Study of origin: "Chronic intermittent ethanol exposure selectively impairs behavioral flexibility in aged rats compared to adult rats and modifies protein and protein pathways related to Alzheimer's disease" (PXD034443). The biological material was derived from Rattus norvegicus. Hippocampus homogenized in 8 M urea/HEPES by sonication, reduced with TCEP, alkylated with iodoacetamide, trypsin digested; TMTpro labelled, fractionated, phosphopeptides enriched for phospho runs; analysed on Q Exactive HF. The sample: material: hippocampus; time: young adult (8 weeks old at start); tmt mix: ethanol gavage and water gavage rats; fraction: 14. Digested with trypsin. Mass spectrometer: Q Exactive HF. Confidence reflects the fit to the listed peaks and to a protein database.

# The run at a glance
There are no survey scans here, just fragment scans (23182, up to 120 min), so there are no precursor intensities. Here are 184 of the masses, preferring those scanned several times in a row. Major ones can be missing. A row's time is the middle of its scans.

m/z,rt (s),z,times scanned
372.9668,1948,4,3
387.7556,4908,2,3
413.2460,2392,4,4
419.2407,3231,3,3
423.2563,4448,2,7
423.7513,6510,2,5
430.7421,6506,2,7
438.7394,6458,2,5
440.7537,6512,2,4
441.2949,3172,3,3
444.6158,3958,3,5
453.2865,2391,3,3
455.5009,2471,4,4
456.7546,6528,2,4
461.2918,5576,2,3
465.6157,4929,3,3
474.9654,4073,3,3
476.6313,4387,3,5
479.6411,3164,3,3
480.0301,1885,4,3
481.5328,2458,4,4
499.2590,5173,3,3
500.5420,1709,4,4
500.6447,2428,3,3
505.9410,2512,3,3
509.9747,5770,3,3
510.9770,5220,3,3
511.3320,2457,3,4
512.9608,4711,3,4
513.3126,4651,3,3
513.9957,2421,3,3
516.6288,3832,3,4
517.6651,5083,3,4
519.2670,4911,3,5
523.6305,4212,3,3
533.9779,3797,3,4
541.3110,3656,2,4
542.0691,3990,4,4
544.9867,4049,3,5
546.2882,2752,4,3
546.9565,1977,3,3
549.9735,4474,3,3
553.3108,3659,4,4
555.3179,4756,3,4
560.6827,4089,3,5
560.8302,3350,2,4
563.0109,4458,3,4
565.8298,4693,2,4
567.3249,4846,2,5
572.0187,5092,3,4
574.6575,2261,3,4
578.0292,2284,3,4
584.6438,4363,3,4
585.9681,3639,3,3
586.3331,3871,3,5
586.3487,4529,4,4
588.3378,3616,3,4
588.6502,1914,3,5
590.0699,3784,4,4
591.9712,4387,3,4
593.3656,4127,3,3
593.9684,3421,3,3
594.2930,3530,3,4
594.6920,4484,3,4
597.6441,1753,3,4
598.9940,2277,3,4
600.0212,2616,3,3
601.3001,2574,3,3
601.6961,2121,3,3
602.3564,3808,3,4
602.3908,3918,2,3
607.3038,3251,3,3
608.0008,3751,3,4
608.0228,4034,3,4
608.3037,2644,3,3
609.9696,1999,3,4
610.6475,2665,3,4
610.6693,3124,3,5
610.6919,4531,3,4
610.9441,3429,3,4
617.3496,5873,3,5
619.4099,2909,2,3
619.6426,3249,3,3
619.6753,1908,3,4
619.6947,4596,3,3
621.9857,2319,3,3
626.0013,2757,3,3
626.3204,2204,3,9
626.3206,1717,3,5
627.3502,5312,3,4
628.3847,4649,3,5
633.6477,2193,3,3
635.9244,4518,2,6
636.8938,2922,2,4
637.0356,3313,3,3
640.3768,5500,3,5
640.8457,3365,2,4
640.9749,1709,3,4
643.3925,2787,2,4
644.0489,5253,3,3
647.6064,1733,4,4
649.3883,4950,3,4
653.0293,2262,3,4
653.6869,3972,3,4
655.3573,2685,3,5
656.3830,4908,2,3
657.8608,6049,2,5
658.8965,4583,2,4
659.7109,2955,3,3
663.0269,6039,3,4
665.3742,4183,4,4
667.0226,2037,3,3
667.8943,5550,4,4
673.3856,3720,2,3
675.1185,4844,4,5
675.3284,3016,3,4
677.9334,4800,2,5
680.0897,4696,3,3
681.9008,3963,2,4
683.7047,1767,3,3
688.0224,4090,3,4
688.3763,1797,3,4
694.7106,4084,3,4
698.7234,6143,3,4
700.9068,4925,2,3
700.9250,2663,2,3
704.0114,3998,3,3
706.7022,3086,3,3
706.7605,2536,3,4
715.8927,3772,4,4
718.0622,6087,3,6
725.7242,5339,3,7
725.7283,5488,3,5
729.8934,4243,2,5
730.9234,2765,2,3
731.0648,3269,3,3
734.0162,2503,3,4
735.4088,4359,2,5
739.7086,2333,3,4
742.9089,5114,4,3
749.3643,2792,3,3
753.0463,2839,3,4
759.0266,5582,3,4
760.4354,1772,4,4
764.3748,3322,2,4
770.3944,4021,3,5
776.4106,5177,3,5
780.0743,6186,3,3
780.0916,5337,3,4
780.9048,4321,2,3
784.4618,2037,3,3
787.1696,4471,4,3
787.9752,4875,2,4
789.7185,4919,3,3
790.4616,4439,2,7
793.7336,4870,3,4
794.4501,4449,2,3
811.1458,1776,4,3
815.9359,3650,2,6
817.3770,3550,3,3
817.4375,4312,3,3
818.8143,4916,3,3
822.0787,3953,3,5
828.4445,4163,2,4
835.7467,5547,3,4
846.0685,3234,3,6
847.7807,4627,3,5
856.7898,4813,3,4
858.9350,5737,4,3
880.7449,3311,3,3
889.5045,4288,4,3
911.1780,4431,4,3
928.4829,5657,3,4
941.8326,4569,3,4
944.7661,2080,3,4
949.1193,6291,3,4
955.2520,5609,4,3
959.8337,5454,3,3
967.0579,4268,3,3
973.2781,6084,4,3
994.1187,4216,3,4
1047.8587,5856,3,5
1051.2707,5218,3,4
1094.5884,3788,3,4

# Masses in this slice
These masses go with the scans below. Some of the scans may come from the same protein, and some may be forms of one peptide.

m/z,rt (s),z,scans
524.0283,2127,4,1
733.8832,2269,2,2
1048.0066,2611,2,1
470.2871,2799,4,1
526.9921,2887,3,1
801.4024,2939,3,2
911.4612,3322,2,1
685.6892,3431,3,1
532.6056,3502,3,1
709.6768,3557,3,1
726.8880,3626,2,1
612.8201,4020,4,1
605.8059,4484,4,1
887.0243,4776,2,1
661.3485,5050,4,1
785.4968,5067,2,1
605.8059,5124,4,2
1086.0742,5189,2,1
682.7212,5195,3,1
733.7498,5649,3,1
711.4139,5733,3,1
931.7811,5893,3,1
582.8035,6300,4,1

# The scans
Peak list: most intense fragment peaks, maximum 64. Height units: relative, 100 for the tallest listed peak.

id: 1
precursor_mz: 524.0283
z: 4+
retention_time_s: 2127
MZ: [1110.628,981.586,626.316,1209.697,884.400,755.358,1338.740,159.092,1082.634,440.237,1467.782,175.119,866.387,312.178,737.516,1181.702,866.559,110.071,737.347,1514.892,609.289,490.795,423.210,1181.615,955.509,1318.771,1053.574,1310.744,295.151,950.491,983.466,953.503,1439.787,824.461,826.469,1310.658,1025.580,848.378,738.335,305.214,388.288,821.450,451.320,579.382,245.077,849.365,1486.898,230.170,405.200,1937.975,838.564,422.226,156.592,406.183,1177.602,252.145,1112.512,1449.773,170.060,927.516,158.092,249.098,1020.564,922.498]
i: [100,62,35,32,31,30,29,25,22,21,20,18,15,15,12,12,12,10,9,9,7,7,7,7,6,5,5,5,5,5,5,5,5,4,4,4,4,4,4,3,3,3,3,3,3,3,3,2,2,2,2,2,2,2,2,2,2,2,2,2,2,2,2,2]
What each peak is: 110.071 = imm. H, 156.592 = y2++, 158.092 = y1-NH3, 159.092 = imm. W, 175.119 = y1, 245.077 = ED internal, 295.151 = y2-NH3, 305.214 = cleaved tag, 312.178 = y2, 422.226 = y3-H2O, 423.210 = y3-NH3, 440.237 = y3, 609.289 = y4-NH3, 626.316 = y4, 737.347 = y5-H2O, 737.516 = b1, 738.335 = y5-NH3, 755.358 = y5, 838.564 = a2, 866.387 = y6-H2O, 866.559 = b2, 884.400 = y6, 981.586 = b3, 983.466 = y7, 1082.634 = a4, 1110.628 = b4, 1112.512 = y8, 1181.702 = a5, 1209.697 = b5, 1310.744 = a6, 1338.740 = b6, 1439.787 = a7, 1449.773 = b7-H2O, 1467.782 = b7
Best match: [TMTpro]-K[TMTpro]EDEVEEWQHR 99%

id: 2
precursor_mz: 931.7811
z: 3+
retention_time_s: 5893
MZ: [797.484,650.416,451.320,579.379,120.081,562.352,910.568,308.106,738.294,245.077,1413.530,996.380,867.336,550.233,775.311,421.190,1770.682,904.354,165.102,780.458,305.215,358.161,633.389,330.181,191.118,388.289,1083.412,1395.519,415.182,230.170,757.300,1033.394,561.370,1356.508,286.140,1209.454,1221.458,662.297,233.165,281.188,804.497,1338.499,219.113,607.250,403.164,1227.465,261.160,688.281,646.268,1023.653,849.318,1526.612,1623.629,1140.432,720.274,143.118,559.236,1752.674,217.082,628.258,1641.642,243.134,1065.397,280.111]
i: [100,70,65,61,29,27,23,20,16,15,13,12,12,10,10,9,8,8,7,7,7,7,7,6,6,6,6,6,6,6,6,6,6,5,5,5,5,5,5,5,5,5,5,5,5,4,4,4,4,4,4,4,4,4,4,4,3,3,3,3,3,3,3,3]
What each peak is: 120.081 = imm. F, 191.118 = FA-CO internal, 217.082 = ES internal, 219.113 = FA internal, 233.165 = IF-CO internal, 243.134 = LE internal, 245.077 = DE internal, 261.160 = IF internal, 280.111 = a2, 286.140 = GLD internal, 305.215 = cleaved tag, 308.106 = b2, 358.161 = LDE internal, 403.164 = C[Carbamidomethyl]LE internal, 415.182 = EGLD internal, 421.190 = b3, 451.320 = y1, 550.233 = b4, 561.370 = y2-H2O, 562.352 = y2-NH3, 579.379 = y2, 607.250 = b5, 633.389 = y3-NH3, 650.416 = y3, 738.294 = b6, 780.458 = y4-NH3, 797.484 = y4, 867.336 = b7, 910.568 = y5, 996.380 = b8, 1023.653 = y6, 1065.397 = b9-H2O, 1083.412 = b9, 1140.432 = b10, 1209.454 = b11-H2O, 1227.465 = b11, 1338.499 = b12-H2O, 1356.508 = b12, 1395.519 = b13-H2O, 1413.530 = b13, 1526.612 = b14, 1623.629 = b15-H2O, 1641.642 = b15, 1752.674 = b16-H2O, 1770.682 = b16
Best match: FC[Carbamidomethyl]LEGMEESGSEGLDELIFAQK[TMTpro] 99%

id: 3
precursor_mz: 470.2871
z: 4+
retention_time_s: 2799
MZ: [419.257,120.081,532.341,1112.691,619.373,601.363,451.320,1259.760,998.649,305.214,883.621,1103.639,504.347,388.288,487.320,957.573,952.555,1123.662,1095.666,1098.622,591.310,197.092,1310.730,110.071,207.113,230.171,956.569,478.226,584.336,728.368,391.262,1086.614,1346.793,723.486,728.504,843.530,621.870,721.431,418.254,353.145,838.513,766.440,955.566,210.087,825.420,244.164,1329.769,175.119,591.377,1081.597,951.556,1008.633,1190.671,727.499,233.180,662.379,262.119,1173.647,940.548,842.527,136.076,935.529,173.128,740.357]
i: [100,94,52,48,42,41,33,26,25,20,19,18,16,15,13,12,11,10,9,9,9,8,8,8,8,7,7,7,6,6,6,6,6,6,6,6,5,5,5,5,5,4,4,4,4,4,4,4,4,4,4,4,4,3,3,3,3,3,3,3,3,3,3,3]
What each peak is: 120.081 = imm. F, 262.119 = FN internal, 305.214 = cleaved tag, 391.262 = a1, 419.257 = b1, 451.320 = y1, 504.347 = a2, 532.341 = b2, 591.377 = a3, 601.363 = b3-H2O, 619.373 = b3, 621.870 = y5-NH3++, 662.379 = NDK[TMTpro] internal, 721.431 = y7-H2O++, 766.440 = b4, 883.621 = y2, 998.649 = y3, 1095.666 = y4-NH3, 1112.691 = y4, 1259.760 = y5, 1329.769 = y6-NH3, 1346.793 = y6
Best match: [TMTpro]-NISFNDK[TMTpro]K[TMTpro] 99%

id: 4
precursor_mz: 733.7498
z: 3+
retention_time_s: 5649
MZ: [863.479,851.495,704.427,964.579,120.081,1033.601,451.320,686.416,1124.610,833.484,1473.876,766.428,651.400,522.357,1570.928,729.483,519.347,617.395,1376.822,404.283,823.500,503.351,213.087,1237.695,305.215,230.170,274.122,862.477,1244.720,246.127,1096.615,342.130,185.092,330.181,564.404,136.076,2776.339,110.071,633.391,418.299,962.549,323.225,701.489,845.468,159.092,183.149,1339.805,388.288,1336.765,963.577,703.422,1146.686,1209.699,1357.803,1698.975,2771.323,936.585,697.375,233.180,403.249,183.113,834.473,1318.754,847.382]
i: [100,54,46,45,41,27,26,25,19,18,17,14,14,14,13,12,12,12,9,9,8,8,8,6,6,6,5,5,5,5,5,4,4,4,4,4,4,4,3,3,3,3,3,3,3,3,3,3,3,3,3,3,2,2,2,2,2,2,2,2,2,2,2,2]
What each peak is: 120.081 = imm. F, 185.092 = PD-CO internal, 213.087 = PD internal, 246.127 = LC[Carbamidomethyl]-CO internal, 274.122 = LC[Carbamidomethyl] internal, 305.215 = cleaved tag, 342.130 = PDE internal, 404.283 = b1, 451.320 = y1, 503.351 = b2, 522.357 = y2, 617.395 = b3, 633.391 = y3-H2O, 651.400 = y3, 686.416 = b4-H2O, 704.427 = b4, 766.428 = y4, 823.500 = a5, 833.484 = b5-H2O, 834.473 = b5-NH3, 845.468 = y5-H2O, 851.495 = b5, 863.479 = y5, 936.585 = a6, 962.549 = y6, 964.579 = b6, 1096.615 = a7, 1124.610 = b7, 1209.699 = a8, 1237.695 = b8, 1318.754 = b9-H2O, 1336.765 = b9
Best match: [TMTpro]-VVNSFLC[Carbamidomethyl]LVPDEAK[TMTpro] 99%

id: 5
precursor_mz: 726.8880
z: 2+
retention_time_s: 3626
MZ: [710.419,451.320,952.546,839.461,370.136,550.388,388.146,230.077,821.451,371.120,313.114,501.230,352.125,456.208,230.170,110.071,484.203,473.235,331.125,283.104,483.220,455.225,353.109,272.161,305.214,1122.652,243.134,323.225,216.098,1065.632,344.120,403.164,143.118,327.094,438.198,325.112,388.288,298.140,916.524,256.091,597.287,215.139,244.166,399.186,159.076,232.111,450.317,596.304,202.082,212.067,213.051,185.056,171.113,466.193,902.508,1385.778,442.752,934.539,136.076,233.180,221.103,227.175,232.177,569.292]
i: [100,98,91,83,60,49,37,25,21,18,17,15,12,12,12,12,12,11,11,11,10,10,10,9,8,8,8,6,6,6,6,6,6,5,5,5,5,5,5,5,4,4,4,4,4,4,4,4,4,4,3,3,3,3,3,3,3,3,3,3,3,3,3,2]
What each peak is: 143.118 = GI-CO internal, 159.076 = TG internal, 171.113 = GI internal, 202.082 = a2, 212.067 = b2-H2O, 213.051 = b2-NH3, 215.139 = LE-CO internal, 216.098 = NT internal, 227.175 = IL internal, 230.077 = b2, 243.134 = LE internal, 272.161 = TGI internal, 305.214 = cleaved tag, 313.114 = b3-H2O, 331.125 = b3, 370.136 = b4-H2O, 371.120 = b4-NH3, 388.146 = b4, 403.164 = LEC[Carbamidomethyl] internal, 451.320 = y1, 473.235 = a5, 483.220 = b5-H2O, 484.203 = b5-NH3, 501.230 = b5, 550.388 = y2, 596.304 = b6-H2O, 597.287 = b6-NH3, 710.419 = y3, 821.451 = y4-H2O, 839.461 = y4, 934.539 = y5-H2O, 952.546 = y5, 1065.632 = y6, 1122.652 = y7
Best match: DNTGILEC[Carbamidomethyl]VK[TMTpro] 99%

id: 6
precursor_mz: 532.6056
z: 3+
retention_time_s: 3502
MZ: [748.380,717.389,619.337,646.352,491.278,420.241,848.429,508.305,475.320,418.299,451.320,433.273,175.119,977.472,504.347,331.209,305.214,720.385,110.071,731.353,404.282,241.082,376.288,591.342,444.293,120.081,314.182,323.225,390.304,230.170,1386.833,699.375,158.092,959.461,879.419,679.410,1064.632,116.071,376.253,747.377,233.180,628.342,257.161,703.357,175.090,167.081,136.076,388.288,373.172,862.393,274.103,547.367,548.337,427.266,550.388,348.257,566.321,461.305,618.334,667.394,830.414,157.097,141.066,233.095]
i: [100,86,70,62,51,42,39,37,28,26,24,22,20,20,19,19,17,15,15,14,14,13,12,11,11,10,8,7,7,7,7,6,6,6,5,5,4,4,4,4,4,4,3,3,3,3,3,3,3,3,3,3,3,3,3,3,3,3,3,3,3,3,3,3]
What each peak is: 157.097 = GV internal, 158.092 = y1-NH3, 175.119 = y1, 257.161 = y2-NH3, 274.103 = ADS internal, 305.214 = cleaved tag, 314.182 = y3-NH3, 331.209 = y3, 373.172 = DSLG internal, 420.241 = b1, 427.266 = y4-NH3, 444.293 = y4, 491.278 = b2, 591.342 = a3, 619.337 = b3, 628.342 = y6-H2O, 646.352 = y6, 699.375 = y7-H2O, 717.389 = y7, 720.385 = a4, 731.353 = b4-NH3, 748.380 = b4, 830.414 = y8-H2O, 848.429 = y8, 862.393 = b5-NH3, 879.419 = b5, 959.461 = y9-H2O, 977.472 = y9
Best match: [TMTpro]-DAQEMADSLGVR 99%

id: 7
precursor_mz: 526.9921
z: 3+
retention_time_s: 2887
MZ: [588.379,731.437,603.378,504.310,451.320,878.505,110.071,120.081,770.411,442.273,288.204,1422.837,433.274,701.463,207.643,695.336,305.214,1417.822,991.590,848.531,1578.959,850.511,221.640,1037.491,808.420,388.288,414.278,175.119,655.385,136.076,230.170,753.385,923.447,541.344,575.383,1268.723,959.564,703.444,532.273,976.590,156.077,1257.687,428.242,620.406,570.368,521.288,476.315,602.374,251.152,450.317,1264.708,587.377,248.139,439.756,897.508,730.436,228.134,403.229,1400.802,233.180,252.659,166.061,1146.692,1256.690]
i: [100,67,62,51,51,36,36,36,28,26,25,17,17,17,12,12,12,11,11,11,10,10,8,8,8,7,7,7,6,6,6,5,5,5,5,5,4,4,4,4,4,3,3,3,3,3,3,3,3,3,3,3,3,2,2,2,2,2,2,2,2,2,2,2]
What each peak is: 110.071 = imm. H, 120.081 = imm. F, 228.134 = VQ internal, 251.152 = IH internal, 305.214 = cleaved tag, 433.274 = b1, 451.320 = y1, 476.315 = a2, 504.310 = b2, 570.368 = y2-H2O, 575.383 = a3, 588.379 = y2, 603.378 = b3, 701.463 = y3, 703.444 = a4, 731.437 = b4, 848.531 = y4, 850.511 = a5, 878.505 = b5, 959.564 = y5-NH3, 976.590 = y5, 991.590 = b6, 1146.692 = y7, 1578.959 = precursor
Best match: [TMTpro]-QAVQFIHK[TMTpro] 99%

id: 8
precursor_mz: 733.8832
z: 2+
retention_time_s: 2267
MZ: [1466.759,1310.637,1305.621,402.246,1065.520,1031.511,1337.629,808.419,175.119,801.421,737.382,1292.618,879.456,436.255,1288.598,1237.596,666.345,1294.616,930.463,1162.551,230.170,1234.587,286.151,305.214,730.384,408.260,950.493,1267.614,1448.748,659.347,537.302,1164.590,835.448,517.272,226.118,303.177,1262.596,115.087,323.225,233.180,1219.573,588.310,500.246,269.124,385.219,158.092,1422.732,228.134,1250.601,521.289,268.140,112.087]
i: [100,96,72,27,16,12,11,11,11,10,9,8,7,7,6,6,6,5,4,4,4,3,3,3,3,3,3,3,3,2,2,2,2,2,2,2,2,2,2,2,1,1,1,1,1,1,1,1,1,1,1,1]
What each peak is: 112.087 = imm. R-NH3, 158.092 = y1-NH3, 175.119 = y1, 286.151 = y2-NH3, 303.177 = y2, 305.214 = cleaved tag, 385.219 = y3-NH3, 402.246 = y3, 408.260 = a1, 436.255 = b1, 500.246 = y4-NH3, 517.272 = y4, 537.302 = b2, 588.310 = y5, 659.347 = y6, 666.345 = b3, 730.384 = y7, 737.382 = b4, 801.421 = y8, 808.419 = b5, 879.456 = b6, 930.463 = y9, 950.493 = b7, 1031.511 = y10, 1065.520 = b8, 1164.590 = b9, 1466.759 = precursor
Best match: [TMTpro]-MTEAAAADVQR 99%

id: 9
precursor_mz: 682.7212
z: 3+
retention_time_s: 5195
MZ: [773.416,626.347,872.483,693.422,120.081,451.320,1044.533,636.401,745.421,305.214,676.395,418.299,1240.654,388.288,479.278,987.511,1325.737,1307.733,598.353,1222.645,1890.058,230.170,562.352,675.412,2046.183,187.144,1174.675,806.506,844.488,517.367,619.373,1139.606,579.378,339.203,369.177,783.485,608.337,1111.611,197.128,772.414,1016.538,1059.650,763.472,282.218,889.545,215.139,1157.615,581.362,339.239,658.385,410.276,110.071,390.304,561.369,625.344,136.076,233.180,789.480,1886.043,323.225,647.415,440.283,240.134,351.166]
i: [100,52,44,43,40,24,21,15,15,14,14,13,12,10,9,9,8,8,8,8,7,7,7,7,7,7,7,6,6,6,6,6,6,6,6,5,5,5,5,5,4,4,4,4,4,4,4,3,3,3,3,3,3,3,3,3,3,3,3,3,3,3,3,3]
What each peak is: 120.081 = imm. F, 187.144 = LT-CO internal, 197.128 = LT-H2O internal, 215.139 = LT internal, 305.214 = cleaved tag, 369.177 = N[Ammonia-loss]GLT internal, 451.320 = y1, 479.278 = b2, 561.369 = y2-H2O, 562.352 = y2-NH3, 579.378 = y2, 598.353 = a3, 608.337 = b3-H2O, 619.373 = y3-NH3, 626.347 = b3, 636.401 = y3, 675.412 = y4-H2O, 676.395 = y4-NH3, 693.422 = y4, 745.421 = a4, 773.416 = b4, 789.480 = y5-NH3, 806.506 = y5, 844.488 = a5, 872.483 = b5, 889.545 = y6-H2O, 1059.650 = y8-H2O, 1111.611 = a8, 1139.606 = b8, 1174.675 = y9, 1222.645 = b9-H2O, 1240.654 = b9
Best match: [TMTpro]-SSFFVN[Ammonia-loss]GLTLGGQK[TMTpro] 70%

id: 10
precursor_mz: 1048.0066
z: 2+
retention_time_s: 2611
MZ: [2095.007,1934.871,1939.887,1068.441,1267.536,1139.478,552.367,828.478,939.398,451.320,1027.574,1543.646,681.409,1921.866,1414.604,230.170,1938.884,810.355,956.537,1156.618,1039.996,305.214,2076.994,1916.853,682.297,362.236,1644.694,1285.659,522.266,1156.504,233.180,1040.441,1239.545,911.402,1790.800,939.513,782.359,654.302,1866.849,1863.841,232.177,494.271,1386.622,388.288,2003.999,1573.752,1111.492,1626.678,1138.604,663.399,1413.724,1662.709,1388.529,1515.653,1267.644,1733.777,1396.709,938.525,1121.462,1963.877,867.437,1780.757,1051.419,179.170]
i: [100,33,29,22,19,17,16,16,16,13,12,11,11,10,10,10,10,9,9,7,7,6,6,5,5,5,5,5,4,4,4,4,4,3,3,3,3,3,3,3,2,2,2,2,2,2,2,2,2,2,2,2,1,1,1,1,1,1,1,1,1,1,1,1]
What each peak is: 305.214 = cleaved tag, 362.236 = b1, 451.320 = y1, 494.271 = a2, 522.266 = b2, 552.367 = y2, 654.302 = a3, 663.399 = y3-H2O, 681.409 = y3, 682.297 = b3, 782.359 = a4, 810.355 = b4, 828.478 = y4, 911.402 = a5, 938.525 = y5-H2O, 939.398 = b5, 939.513 = y5-NH3, 956.537 = y5, 1027.574 = y6, 1040.441 = a6, 1051.419 = b6-NH3, 1068.441 = b6, 1121.462 = b7-H2O, 1138.604 = y7-H2O, 1139.478 = b7, 1156.618 = y7, 1239.545 = a8, 1267.536 = b8, 1267.644 = y8-H2O, 1285.659 = y8, 1413.724 = y9, 1414.604 = b9, 1515.653 = a10, 1543.646 = b10, 1573.752 = y10, 1626.678 = b11-H2O, 1644.694 = b11, 1733.777 = y11, 2095.007 = precursor
Best match: [TMTpro]-GC[Carbamidomethyl]C[Carbamidomethyl]QEEAQFETK[TMTpro] 99%

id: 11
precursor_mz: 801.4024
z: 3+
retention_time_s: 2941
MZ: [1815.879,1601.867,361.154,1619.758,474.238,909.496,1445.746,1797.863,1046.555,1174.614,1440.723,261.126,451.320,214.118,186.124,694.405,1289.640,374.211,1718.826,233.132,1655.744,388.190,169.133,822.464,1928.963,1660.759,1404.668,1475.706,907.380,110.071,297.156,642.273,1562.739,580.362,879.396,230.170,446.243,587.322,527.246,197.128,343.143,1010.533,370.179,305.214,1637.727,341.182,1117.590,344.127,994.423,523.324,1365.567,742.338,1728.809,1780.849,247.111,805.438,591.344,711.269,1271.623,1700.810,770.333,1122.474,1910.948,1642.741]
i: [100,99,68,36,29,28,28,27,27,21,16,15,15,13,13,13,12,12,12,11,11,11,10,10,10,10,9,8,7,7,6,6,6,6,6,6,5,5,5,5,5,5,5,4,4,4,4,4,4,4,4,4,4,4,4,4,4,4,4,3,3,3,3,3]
What each peak is: 110.071 = imm. H, 169.133 = PV-CO internal, 186.124 = a2, 197.128 = PV internal, 214.118 = b2, 233.132 = M[Oxidation]L-CO internal, 247.111 = VM[Oxidation] internal, 261.126 = M[Oxidation]L internal, 297.156 = b3-CH4SO, 305.214 = cleaved tag, 341.182 = PVGS internal, 343.143 = b3-H2O, 344.127 = b3-NH3, 361.154 = b3, 374.211 = M[Oxidation]LL internal, 446.243 = y5-H2O++, 451.320 = y1, 474.238 = b4, 523.324 = b5-CH4SO, 527.246 = PVGSAD internal, 580.362 = y2, 587.322 = b5, 694.405 = y3, 805.438 = y4-NH3, 822.464 = y4, 909.496 = y5, 1046.555 = y6, 1117.590 = y7, 1174.614 = y8, 1271.623 = y9-H2O, 1289.640 = y9, 1404.668 = y10, 1475.706 = y11, 1562.739 = y12, 1619.758 = y13, 1700.810 = y14-H2O, 1718.826 = y14, 1797.863 = y15-H2O, 1815.879 = y15, 1910.948 = y16-H2O, 1928.963 = y16
Best match: NVM[Oxidation]LLPVGSADDGAHSQNEK[TMTpro] 99%

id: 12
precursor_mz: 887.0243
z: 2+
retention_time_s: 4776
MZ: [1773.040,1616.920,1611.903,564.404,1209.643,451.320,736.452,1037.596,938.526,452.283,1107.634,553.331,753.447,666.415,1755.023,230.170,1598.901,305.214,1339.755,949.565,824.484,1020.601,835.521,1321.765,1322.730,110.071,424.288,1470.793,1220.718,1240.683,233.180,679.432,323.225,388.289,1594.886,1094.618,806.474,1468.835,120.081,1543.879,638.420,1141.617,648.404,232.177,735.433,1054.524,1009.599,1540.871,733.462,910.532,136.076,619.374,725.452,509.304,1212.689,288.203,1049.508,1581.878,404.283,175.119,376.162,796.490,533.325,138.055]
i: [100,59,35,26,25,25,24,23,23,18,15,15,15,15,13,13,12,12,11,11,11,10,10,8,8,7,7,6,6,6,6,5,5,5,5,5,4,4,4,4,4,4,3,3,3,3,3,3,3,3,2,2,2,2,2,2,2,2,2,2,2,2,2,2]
What each peak is: 120.081 = imm. F, 305.214 = cleaved tag, 424.288 = a1, 451.320 = y1, 452.283 = b1, 553.331 = b2, 564.404 = y2, 638.420 = a3, 648.404 = b3-H2O, 666.415 = b3, 679.432 = y3, 725.452 = a4, 735.433 = b4-H2O, 736.452 = y4, 753.447 = b4, 796.490 = a5, 806.474 = b5-H2O, 824.484 = b5, 835.521 = y5, 910.532 = a6, 938.526 = b6, 949.565 = y6, 1009.599 = a7, 1020.601 = y7, 1037.596 = b7, 1094.618 = b8, 1107.634 = y8, 1209.643 = b9, 1220.718 = y9, 1321.765 = y10, 1322.730 = b10, 1773.040 = precursor
Best match: [TMTpro]-FTLSANVGDLK[TMTpro] 99%

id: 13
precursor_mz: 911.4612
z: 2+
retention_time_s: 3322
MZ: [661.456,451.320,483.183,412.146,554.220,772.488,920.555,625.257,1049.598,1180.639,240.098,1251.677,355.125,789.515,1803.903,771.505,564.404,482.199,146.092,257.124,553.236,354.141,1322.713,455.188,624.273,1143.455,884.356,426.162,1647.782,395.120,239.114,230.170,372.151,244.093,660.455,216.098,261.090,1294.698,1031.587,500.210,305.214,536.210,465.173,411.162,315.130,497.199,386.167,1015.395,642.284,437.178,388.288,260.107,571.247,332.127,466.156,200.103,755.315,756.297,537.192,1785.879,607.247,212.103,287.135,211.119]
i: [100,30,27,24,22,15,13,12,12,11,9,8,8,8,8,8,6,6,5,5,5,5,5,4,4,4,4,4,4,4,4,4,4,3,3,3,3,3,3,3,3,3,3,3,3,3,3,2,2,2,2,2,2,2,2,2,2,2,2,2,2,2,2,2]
What each peak is: 200.103 = GAA internal, 216.098 = QD-CO internal, 239.114 = b2-H2O, 240.098 = b2-NH3, 244.093 = QD internal, 257.124 = b2, 260.107 = MQ internal, 261.090 = ME internal, 305.214 = cleaved tag, 315.130 = DGAA internal, 332.127 = AME internal, 354.141 = b3-H2O, 355.125 = b3-NH3, 372.151 = b3, 411.162 = b4-H2O, 412.146 = b4-NH3, 451.320 = y1, 482.199 = b5-H2O, 483.183 = b5-NH3, 500.210 = b5, 553.236 = b6-H2O, 554.220 = b6-NH3, 564.404 = y2, 571.247 = b6, 624.273 = b7-H2O, 625.257 = b7-NH3, 642.284 = b7, 661.456 = y3, 755.315 = b8-H2O, 756.297 = b8-NH3, 771.505 = y4-H2O, 772.488 = y4-NH3, 789.515 = y4, 884.356 = b9-H2O, 920.555 = y5, 1015.395 = b10-H2O, 1031.587 = y6-H2O, 1049.598 = y6, 1143.455 = b11-H2O, 1180.639 = y7, 1251.677 = y8, 1322.713 = y9
Best match: QQDGAAAMEMQPLK[TMTpro] 99%

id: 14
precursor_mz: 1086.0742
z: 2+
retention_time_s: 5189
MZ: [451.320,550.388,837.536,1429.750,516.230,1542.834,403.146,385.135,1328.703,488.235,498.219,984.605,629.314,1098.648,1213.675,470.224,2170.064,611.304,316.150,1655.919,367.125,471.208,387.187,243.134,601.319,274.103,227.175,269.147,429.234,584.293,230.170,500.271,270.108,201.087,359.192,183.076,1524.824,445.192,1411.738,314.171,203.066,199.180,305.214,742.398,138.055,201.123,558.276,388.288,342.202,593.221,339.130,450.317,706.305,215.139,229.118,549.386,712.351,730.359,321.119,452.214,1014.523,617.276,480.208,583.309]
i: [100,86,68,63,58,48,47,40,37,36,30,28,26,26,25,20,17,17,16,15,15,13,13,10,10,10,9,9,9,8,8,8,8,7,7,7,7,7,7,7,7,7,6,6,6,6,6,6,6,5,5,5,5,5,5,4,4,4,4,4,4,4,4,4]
What each peak is: 183.076 = b2-H2O, 199.180 = II-CO internal, 201.087 = b2, 201.123 = SI internal, 203.066 = SD internal, 215.139 = LT internal, 227.175 = II internal, 229.118 = DI internal, 270.108 = b3-H2O, 274.103 = ASD internal, 305.214 = cleaved tag, 316.150 = SDI internal, 342.202 = DII internal, 385.135 = b4-H2O, 387.187 = ASDI internal, 403.146 = b4, 429.234 = SDII internal, 445.192 = LTDD internal, 451.320 = y1, 488.235 = a5, 498.219 = b5-H2O, 516.230 = b5, 550.388 = y2, 601.319 = a6, 611.304 = b6-H2O, 629.314 = b6, 742.398 = b7, 837.536 = y5, 984.605 = y6, 1098.648 = y7, 1213.675 = y8, 1328.703 = y9, 1411.738 = y10-H2O, 1429.750 = y10, 1524.824 = y11-H2O, 1542.834 = y11, 1655.919 = y12
Best match: EASDIILTDDNFSSIVK[TMTpro] 99%

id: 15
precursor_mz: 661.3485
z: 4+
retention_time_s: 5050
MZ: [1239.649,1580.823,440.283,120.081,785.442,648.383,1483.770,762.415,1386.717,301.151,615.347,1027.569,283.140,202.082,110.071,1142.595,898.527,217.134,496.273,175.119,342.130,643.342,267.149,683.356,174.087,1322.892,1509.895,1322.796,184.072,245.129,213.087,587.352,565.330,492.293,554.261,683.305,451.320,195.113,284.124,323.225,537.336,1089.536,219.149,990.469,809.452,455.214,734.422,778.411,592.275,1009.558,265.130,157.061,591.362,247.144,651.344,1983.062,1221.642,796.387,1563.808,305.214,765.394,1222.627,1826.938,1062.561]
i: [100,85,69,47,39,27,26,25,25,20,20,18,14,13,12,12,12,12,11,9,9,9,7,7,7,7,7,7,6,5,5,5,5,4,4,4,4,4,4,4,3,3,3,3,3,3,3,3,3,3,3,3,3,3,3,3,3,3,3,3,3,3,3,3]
What each peak is: 110.071 = imm. H, 120.081 = imm. F, 175.119 = y1, 195.113 = PP internal, 213.087 = PD internal, 217.134 = PF-CO internal, 219.149 = VF-CO internal, 245.129 = PF internal, 247.144 = VF internal, 305.214 = cleaved tag, 342.130 = PDE internal, 455.214 = PDEI internal, 492.293 = y4, 554.261 = PPFPD internal, 587.352 = b3-H2O, 591.362 = y5, 592.275 = PDEIH internal, 648.383 = y6, 683.305 = PPFPDE internal, 734.422 = b4-H2O, 785.442 = y7, 898.527 = y8, 1009.558 = y9-H2O, 1027.569 = y9, 1062.561 = b6, 1142.595 = y10, 1221.642 = y11-H2O, 1222.627 = y11-NH3, 1239.649 = y11, 1386.717 = y12, 1483.770 = y13, 1563.808 = y14-NH3, 1580.823 = y14
Best match: [TMTpro]-NSVFFYPPFPDEIHGVFAVR 99%

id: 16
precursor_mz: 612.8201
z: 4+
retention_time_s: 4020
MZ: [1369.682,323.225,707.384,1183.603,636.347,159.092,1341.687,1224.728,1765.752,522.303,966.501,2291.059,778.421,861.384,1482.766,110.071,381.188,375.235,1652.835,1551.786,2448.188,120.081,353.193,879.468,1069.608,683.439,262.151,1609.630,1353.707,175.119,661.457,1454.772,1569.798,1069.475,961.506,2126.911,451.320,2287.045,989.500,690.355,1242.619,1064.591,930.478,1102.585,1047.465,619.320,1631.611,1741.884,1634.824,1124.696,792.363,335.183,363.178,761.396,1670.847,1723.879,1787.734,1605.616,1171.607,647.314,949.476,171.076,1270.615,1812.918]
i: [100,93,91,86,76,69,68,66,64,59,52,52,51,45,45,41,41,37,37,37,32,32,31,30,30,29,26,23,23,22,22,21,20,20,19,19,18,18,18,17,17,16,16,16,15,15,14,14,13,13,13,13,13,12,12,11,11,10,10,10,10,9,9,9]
What each peak is: 110.071 = imm. H, 120.081 = imm. F, 159.092 = imm. W, 175.119 = y1, 262.151 = y2, 375.235 = y3, 522.303 = y4, 619.320 = y5-NH3, 636.347 = y5, 690.355 = y6-NH3, 707.384 = y6, 761.396 = y7-NH3, 778.421 = y7, 879.468 = y8, 949.476 = y9-NH3, 966.501 = y9, 1183.603 = b10, 1341.687 = a11, 1369.682 = b11, 1454.772 = a12, 1482.766 = b12, 1551.786 = b13-H2O, 1569.798 = b13, 1652.835 = b14-H2O, 1670.847 = b14, 1723.879 = b15-H2O, 1741.884 = b15, 1812.918 = b16
Best match: [TMTpro]-VGSHPEGGASWLSTAANFLSR 99%

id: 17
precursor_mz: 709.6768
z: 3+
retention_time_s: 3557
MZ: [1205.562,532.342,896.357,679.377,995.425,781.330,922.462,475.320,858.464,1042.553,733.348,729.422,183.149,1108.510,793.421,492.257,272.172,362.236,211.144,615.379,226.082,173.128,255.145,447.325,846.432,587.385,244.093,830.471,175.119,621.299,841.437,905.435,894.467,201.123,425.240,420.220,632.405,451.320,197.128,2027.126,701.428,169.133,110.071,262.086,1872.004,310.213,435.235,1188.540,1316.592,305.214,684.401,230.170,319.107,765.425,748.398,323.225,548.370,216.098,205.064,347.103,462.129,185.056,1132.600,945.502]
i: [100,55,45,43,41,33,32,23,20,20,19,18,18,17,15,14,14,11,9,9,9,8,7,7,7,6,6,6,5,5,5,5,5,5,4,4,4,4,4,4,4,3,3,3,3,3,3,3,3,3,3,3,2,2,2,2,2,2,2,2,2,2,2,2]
What each peak is: 175.119 = y1, 183.149 = PL-CO internal, 205.064 = GM[Oxidation] internal, 211.144 = PL internal, 216.098 = NE-CO internal, 226.082 = NE-H2O internal, 244.093 = NE internal, 255.145 = y2-NH3, 262.086 = M[Oxidation]N internal, 272.172 = y2, 305.214 = cleaved tag, 310.213 = PLV internal, 319.107 = GM[Oxidation]N internal, 347.103 = C[Carbamidomethyl]EG internal, 362.236 = b1, 425.240 = PLVD internal, 435.235 = y3, 447.325 = a2, 462.129 = DC[Carbamidomethyl]EG internal, 475.320 = b2, 492.257 = y4, 532.342 = b3, 615.379 = b4-CH4SO, 621.299 = y5, 679.377 = b4, 729.422 = b5-CH4SO, 765.425 = a5, 781.330 = y6, 793.421 = b5, 858.464 = b6-CH4SO, 894.467 = a6, 896.357 = y7, 905.435 = b6-NH3, 922.462 = b6, 995.425 = y8, 1108.510 = y9, 1132.600 = b8, 1188.540 = y10-NH3, 1205.562 = y10, 1316.592 = y11-H2O
Best match: [TMTpro]-GIGM[Oxidation]NEPLVDC[Carbamidomethyl]EGYPR 99%

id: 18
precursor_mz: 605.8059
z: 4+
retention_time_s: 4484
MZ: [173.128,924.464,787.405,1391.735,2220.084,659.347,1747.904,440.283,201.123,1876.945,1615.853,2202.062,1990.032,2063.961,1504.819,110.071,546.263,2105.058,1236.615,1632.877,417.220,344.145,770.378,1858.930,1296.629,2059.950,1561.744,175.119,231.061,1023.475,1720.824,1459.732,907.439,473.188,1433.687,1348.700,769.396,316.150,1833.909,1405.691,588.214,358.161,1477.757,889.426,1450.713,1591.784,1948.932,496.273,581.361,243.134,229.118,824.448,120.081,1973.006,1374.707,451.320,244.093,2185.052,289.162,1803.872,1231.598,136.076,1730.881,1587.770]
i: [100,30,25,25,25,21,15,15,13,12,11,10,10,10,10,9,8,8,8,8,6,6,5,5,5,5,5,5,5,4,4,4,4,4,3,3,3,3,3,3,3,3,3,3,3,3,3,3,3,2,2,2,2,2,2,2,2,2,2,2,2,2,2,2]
What each peak is: 110.071 = imm. H, 136.076 = imm. Y, 175.119 = y1, 289.162 = y2, 344.145 = IDD internal, 358.161 = DLE internal, 417.220 = y3, 473.188 = DDLE internal, 546.263 = y4, 659.347 = y5, 769.396 = y6-H2O, 770.378 = y6-NH3, 787.405 = y6, 907.439 = y7-NH3, 924.464 = y7
Best match: [TMTpro]-SIDDLEDQLYHQLEQNR 90%

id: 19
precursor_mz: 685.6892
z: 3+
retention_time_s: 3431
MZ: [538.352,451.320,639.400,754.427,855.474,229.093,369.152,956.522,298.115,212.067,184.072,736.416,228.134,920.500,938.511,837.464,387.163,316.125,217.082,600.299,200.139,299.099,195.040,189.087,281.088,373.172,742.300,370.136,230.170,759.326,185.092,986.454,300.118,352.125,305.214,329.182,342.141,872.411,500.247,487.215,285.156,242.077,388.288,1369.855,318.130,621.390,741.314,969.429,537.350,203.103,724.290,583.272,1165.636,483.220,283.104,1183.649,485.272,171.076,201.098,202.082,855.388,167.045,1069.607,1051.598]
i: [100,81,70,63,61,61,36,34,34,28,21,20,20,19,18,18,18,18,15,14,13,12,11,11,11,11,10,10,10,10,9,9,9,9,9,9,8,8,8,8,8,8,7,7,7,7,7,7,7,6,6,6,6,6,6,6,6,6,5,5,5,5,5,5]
What each peak is: 171.076 = TS-H2O internal, 184.072 = NS-H2O internal, 185.092 = TT-H2O internal, 189.087 = TS internal, 200.139 = IN-CO internal, 201.098 = a2, 202.082 = NS internal, 203.103 = TT internal, 212.067 = b2-NH3, 217.082 = TD internal, 228.134 = IN internal, 229.093 = b2, 285.156 = GIN internal, 298.115 = b3-H2O, 299.099 = b3-NH3, 300.118 = TTD-H2O internal, 305.214 = cleaved tag, 316.125 = b3, 318.130 = TTD internal, 329.182 = NLT internal, 369.152 = b4-H2O, 370.136 = b4-NH3, 373.172 = IDSG internal, 387.163 = b4, 451.320 = y1, 483.220 = b5-NH3, 500.247 = b5, 538.352 = y2, 621.390 = y3-H2O, 639.400 = y3, 736.416 = y4-H2O, 741.314 = b8-H2O, 742.300 = b8-NH3, 754.427 = y4, 759.326 = b8, 837.464 = y5-H2O, 855.388 = b9-NH3, 855.474 = y5, 872.411 = b9, 938.511 = y6-H2O, 956.522 = y6, 969.429 = b10-NH3, 986.454 = b10, 1051.598 = y7-H2O, 1069.607 = y7, 1165.636 = y8-H2O, 1183.649 = y8
Best match: NNSAIDSGINLTTDTSK[TMTpro] 99%

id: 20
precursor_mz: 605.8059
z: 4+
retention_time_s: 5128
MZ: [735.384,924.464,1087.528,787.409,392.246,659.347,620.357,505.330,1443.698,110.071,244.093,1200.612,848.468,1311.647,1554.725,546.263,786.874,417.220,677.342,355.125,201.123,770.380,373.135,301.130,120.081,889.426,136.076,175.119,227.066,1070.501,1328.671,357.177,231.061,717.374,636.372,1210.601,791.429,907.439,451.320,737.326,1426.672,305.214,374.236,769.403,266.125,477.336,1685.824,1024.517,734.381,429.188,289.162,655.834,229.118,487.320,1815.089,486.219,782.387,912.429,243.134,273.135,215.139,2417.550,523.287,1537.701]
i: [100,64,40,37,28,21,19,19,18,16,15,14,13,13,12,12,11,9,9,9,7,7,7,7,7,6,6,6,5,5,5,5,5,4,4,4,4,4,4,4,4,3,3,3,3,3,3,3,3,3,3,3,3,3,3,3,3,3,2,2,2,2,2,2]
Same precursor as scan 18, but 11 min later. Recurring here: scan 18's y1, y2, y3, y4, y5, y6 and y7.
What each peak is: 110.071 = imm. H, 136.076 = imm. Y, 175.119 = y1, 201.123 = ID-CO internal, 215.139 = LE-CO internal, 229.118 = ID internal, 231.061 = DD internal, 243.134 = LE internal, 244.093 = DQ internal, 266.125 = HQ internal, 273.135 = YH-CO internal, 289.162 = y2, 301.130 = YH internal, 305.214 = cleaved tag, 355.125 = EDQ-H2O internal, 357.177 = DQL internal, 373.135 = EDQ internal, 392.246 = b1, 417.220 = y3, 429.188 = YHQ internal, 477.336 = a2, 486.219 = LEDQ internal, 487.320 = b2-H2O, 505.330 = b2, 546.263 = y4, 620.357 = b3, 655.834 = y10-H2O++, 659.347 = y5, 717.374 = b4-H2O, 735.384 = b4, 769.403 = y6-H2O, 770.380 = y6-NH3, 786.874 = y12++, 787.409 = y6, 848.468 = b5, 907.439 = y7-NH3, 924.464 = y7, 1070.501 = y8-NH3, 1087.528 = y8, 1200.612 = y9, 1210.601 = precursor++, 1311.647 = y10-NH3, 1328.671 = y10, 1426.672 = y11-NH3, 1443.698 = y11, 1554.725 = y12-H2O, 1685.824 = y13
Best match: [TMTpro]-SIDDLEDQLYHQLEQNR 99%

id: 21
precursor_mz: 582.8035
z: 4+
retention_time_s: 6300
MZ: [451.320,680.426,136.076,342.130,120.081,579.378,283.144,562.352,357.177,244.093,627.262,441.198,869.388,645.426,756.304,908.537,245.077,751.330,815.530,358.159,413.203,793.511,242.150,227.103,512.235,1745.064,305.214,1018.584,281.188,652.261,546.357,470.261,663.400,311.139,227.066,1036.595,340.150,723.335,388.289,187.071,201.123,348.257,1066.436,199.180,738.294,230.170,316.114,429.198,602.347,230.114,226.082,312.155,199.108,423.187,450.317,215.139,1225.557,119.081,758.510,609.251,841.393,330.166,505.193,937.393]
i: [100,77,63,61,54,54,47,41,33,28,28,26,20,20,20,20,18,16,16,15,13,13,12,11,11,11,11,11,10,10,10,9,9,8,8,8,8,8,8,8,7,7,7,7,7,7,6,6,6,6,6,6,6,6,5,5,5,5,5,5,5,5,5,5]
What each peak is: 120.081 = imm. F, 136.076 = imm. Y, 187.071 = AD internal, 199.108 = PE-CO internal, 215.139 = IT internal, 227.066 = ED-H2O internal, 227.103 = PE internal, 230.114 = TQ internal, 242.150 = IQ internal, 244.093 = QD internal, 245.077 = ED internal, 283.144 = a2, 305.214 = cleaved tag, 311.139 = b2, 312.155 = DIT-H2O internal, 316.114 = ADE internal, 330.166 = DIT internal, 340.150 = DEL-H2O internal, 342.130 = PED internal, 357.177 = IQD internal, 358.159 = DEL internal, 429.198 = ADEL internal, 441.198 = PEDV internal, 451.320 = y1, 470.261 = LIQD internal, 505.193 = YPED internal, 512.235 = PEDVA internal, 562.352 = y2-NH3, 579.378 = y2, 627.262 = PEDVAD internal, 652.261 = b5, 663.400 = y3-NH3, 680.426 = y3, 723.335 = a6, 751.330 = b6, 793.511 = y4, 908.537 = y5, 937.393 = b8, 1018.584 = y6-H2O, 1036.595 = y6, 1066.436 = b9
Best match: FYPEDVADELIQDITQK[TMTpro] 99%

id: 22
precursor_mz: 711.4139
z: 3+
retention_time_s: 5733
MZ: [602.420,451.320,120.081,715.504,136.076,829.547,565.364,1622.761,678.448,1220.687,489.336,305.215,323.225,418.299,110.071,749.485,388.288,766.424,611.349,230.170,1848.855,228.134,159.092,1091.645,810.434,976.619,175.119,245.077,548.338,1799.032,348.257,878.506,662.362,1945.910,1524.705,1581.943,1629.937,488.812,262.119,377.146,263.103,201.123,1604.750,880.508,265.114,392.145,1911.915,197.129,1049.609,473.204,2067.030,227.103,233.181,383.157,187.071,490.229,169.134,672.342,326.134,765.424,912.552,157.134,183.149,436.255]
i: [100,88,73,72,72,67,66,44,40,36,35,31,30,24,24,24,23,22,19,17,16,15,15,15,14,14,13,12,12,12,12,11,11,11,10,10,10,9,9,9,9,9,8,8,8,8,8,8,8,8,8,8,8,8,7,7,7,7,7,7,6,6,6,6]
What each peak is: 120.081 = imm. F, 136.076 = imm. Y, 228.134 = LN internal, 245.077 = DE internal, 262.119 = NF internal, 263.103 = FD internal, 305.215 = cleaved tag, 377.146 = NFD internal, 392.145 = FDE internal, 418.299 = b1, 451.320 = y1, 489.336 = b2, 490.229 = LNFD internal, 548.338 = y2-NH3, 565.364 = y2, 602.420 = b3, 678.448 = y3, 715.504 = b4, 749.485 = y4, 829.547 = b5, 912.552 = y5, 976.619 = b6, 1091.645 = b7, 1220.687 = b8
Best match: [TMTpro]-IAILNFDEYALNK[TMTpro] 99%

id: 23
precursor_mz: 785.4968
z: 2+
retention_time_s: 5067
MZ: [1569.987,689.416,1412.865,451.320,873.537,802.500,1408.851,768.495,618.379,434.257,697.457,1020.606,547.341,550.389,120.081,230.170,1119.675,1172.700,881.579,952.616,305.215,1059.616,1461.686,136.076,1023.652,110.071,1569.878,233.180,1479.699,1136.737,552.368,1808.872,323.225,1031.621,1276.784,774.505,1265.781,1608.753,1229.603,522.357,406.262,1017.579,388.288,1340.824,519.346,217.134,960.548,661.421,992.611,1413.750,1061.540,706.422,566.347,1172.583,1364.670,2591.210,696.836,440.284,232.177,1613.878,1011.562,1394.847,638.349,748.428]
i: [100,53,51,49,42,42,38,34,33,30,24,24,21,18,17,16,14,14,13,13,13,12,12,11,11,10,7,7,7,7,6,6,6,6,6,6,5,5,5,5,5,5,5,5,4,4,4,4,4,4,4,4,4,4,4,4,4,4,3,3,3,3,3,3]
What each peak is: 120.081 = imm. F, 305.215 = cleaved tag, 406.262 = a1, 434.257 = b1, 451.320 = y1, 519.346 = a2, 547.341 = b2, 550.389 = y2, 618.379 = b3, 661.421 = a4, 689.416 = b4, 697.457 = y3, 768.495 = y4, 774.505 = a5, 802.500 = b5, 873.537 = b6, 881.579 = y5, 952.616 = y6, 992.611 = a7, 1020.606 = b7, 1023.652 = y7, 1119.675 = b8, 1136.737 = y8, 1569.987 = precursor
Best match: [TMTpro]-ELAAIAFVK[TMTpro] 99%

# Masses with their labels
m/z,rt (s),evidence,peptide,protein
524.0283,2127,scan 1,[TMTpro]-K[TMTpro]EDEVEEWQHR,Ezr
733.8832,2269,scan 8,[TMTpro]-MTEAAAADVQR,Cndp2
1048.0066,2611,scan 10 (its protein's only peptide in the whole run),[TMTpro]-GC[Carbamidomethyl]C[Carbamidomethyl]QEEAQFETK[TMTpro],Selenof (rests on one peptide)
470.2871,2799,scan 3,[TMTpro]-NISFNDK[TMTpro]K[TMTpro],Ezr (or a close relative)
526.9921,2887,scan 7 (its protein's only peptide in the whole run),[TMTpro]-QAVQFIHK[TMTpro],Nrip3 (rests on one peptide)
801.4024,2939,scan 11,NVM[Oxidation]LLPVGSADDGAHSQNEK[TMTpro],Cndp2
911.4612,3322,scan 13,QQDGAAAMEMQPLK[TMTpro],Atp2b2
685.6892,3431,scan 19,NNSAIDSGINLTTDTSK[TMTpro],Atp2b2
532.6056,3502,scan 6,[TMTpro]-DAQEMADSLGVR,Eif5b
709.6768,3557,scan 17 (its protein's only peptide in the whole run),[TMTpro]-GIGM[Oxidation]NEPLVDC[Carbamidomethyl]EGYPR,Psmd9 (rests on one peptide)
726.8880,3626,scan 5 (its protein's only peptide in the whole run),DNTGILEC[Carbamidomethyl]VK[TMTpro],Slc25a46 (rests on one peptide)
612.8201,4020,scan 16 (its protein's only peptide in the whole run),[TMTpro]-VGSHPEGGASWLSTAANFLSR,Armc1 (rests on one peptide)
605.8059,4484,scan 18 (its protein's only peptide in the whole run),[TMTpro]-SIDDLEDQLYHQLEQNR,Tpm1 (rests on one peptide)
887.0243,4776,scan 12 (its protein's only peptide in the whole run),[TMTpro]-FTLSANVGDLK[TMTpro],Vps16 (rests on one peptide)
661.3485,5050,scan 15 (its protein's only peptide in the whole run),[TMTpro]-NSVFFYPPFPDEIHGVFAVR,Arsa (rests on one peptide)
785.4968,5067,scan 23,[TMTpro]-ELAAIAFVK[TMTpro],Fhip2a
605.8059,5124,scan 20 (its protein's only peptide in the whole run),[TMTpro]-SIDDLEDQLYHQLEQNR,Tpm1 (rests on one peptide)
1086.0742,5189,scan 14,EASDIILTDDNFSSIVK[TMTpro],Atp2b2
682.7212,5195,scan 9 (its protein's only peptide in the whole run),[TMTpro]-SSFFVN[Ammonia-loss]GLTLGGQK[TMTpro] (uncertain),"Pfn1, if the peptide is right (rests on one peptide)"
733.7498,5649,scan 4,[TMTpro]-VVNSFLC[Carbamidomethyl]LVPDEAK[TMTpro],Fhip2a
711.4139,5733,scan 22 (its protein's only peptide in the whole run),[TMTpro]-IAILNFDEYALNK[TMTpro],Fhod3 (rests on one peptide)
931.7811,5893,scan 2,FC[Carbamidomethyl]LEGMEESGSEGLDELIFAQK[TMTpro],Cndp2
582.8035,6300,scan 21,FYPEDVADELIQDITQK[TMTpro],Ezr

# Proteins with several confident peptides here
- Scans 1, 3 and 21: 3 peptides of Ezrin (Ezr, P31977). These scans cover residues 84-100, 247-254 and 438-448 of its 586 residues. 1 of the peptides could also come from a close relative.
- Scans 2, 8 and 11: 3 peptides of Cytosolic non-specific dipeptidase (Cndp2, Q6Q0N1). These scans cover residues 44-54, 160-181 and 431-450 of its 475 residues.
- Scans 4 and 23: 2 peptides of FHF complex subunit HOOK interacting protein 2A (Fhip2a, D4A3I5). These scans cover residues 599-612 and 781-789 of its 796 residues.
- Scans 13, 14 and 19: 3 peptides of Plasma membrane calcium-transporting ATPase 2 (Atp2b2, P11506). These scans cover residues 350-363, 847-863 and 1209-1225 of its 1243 residues.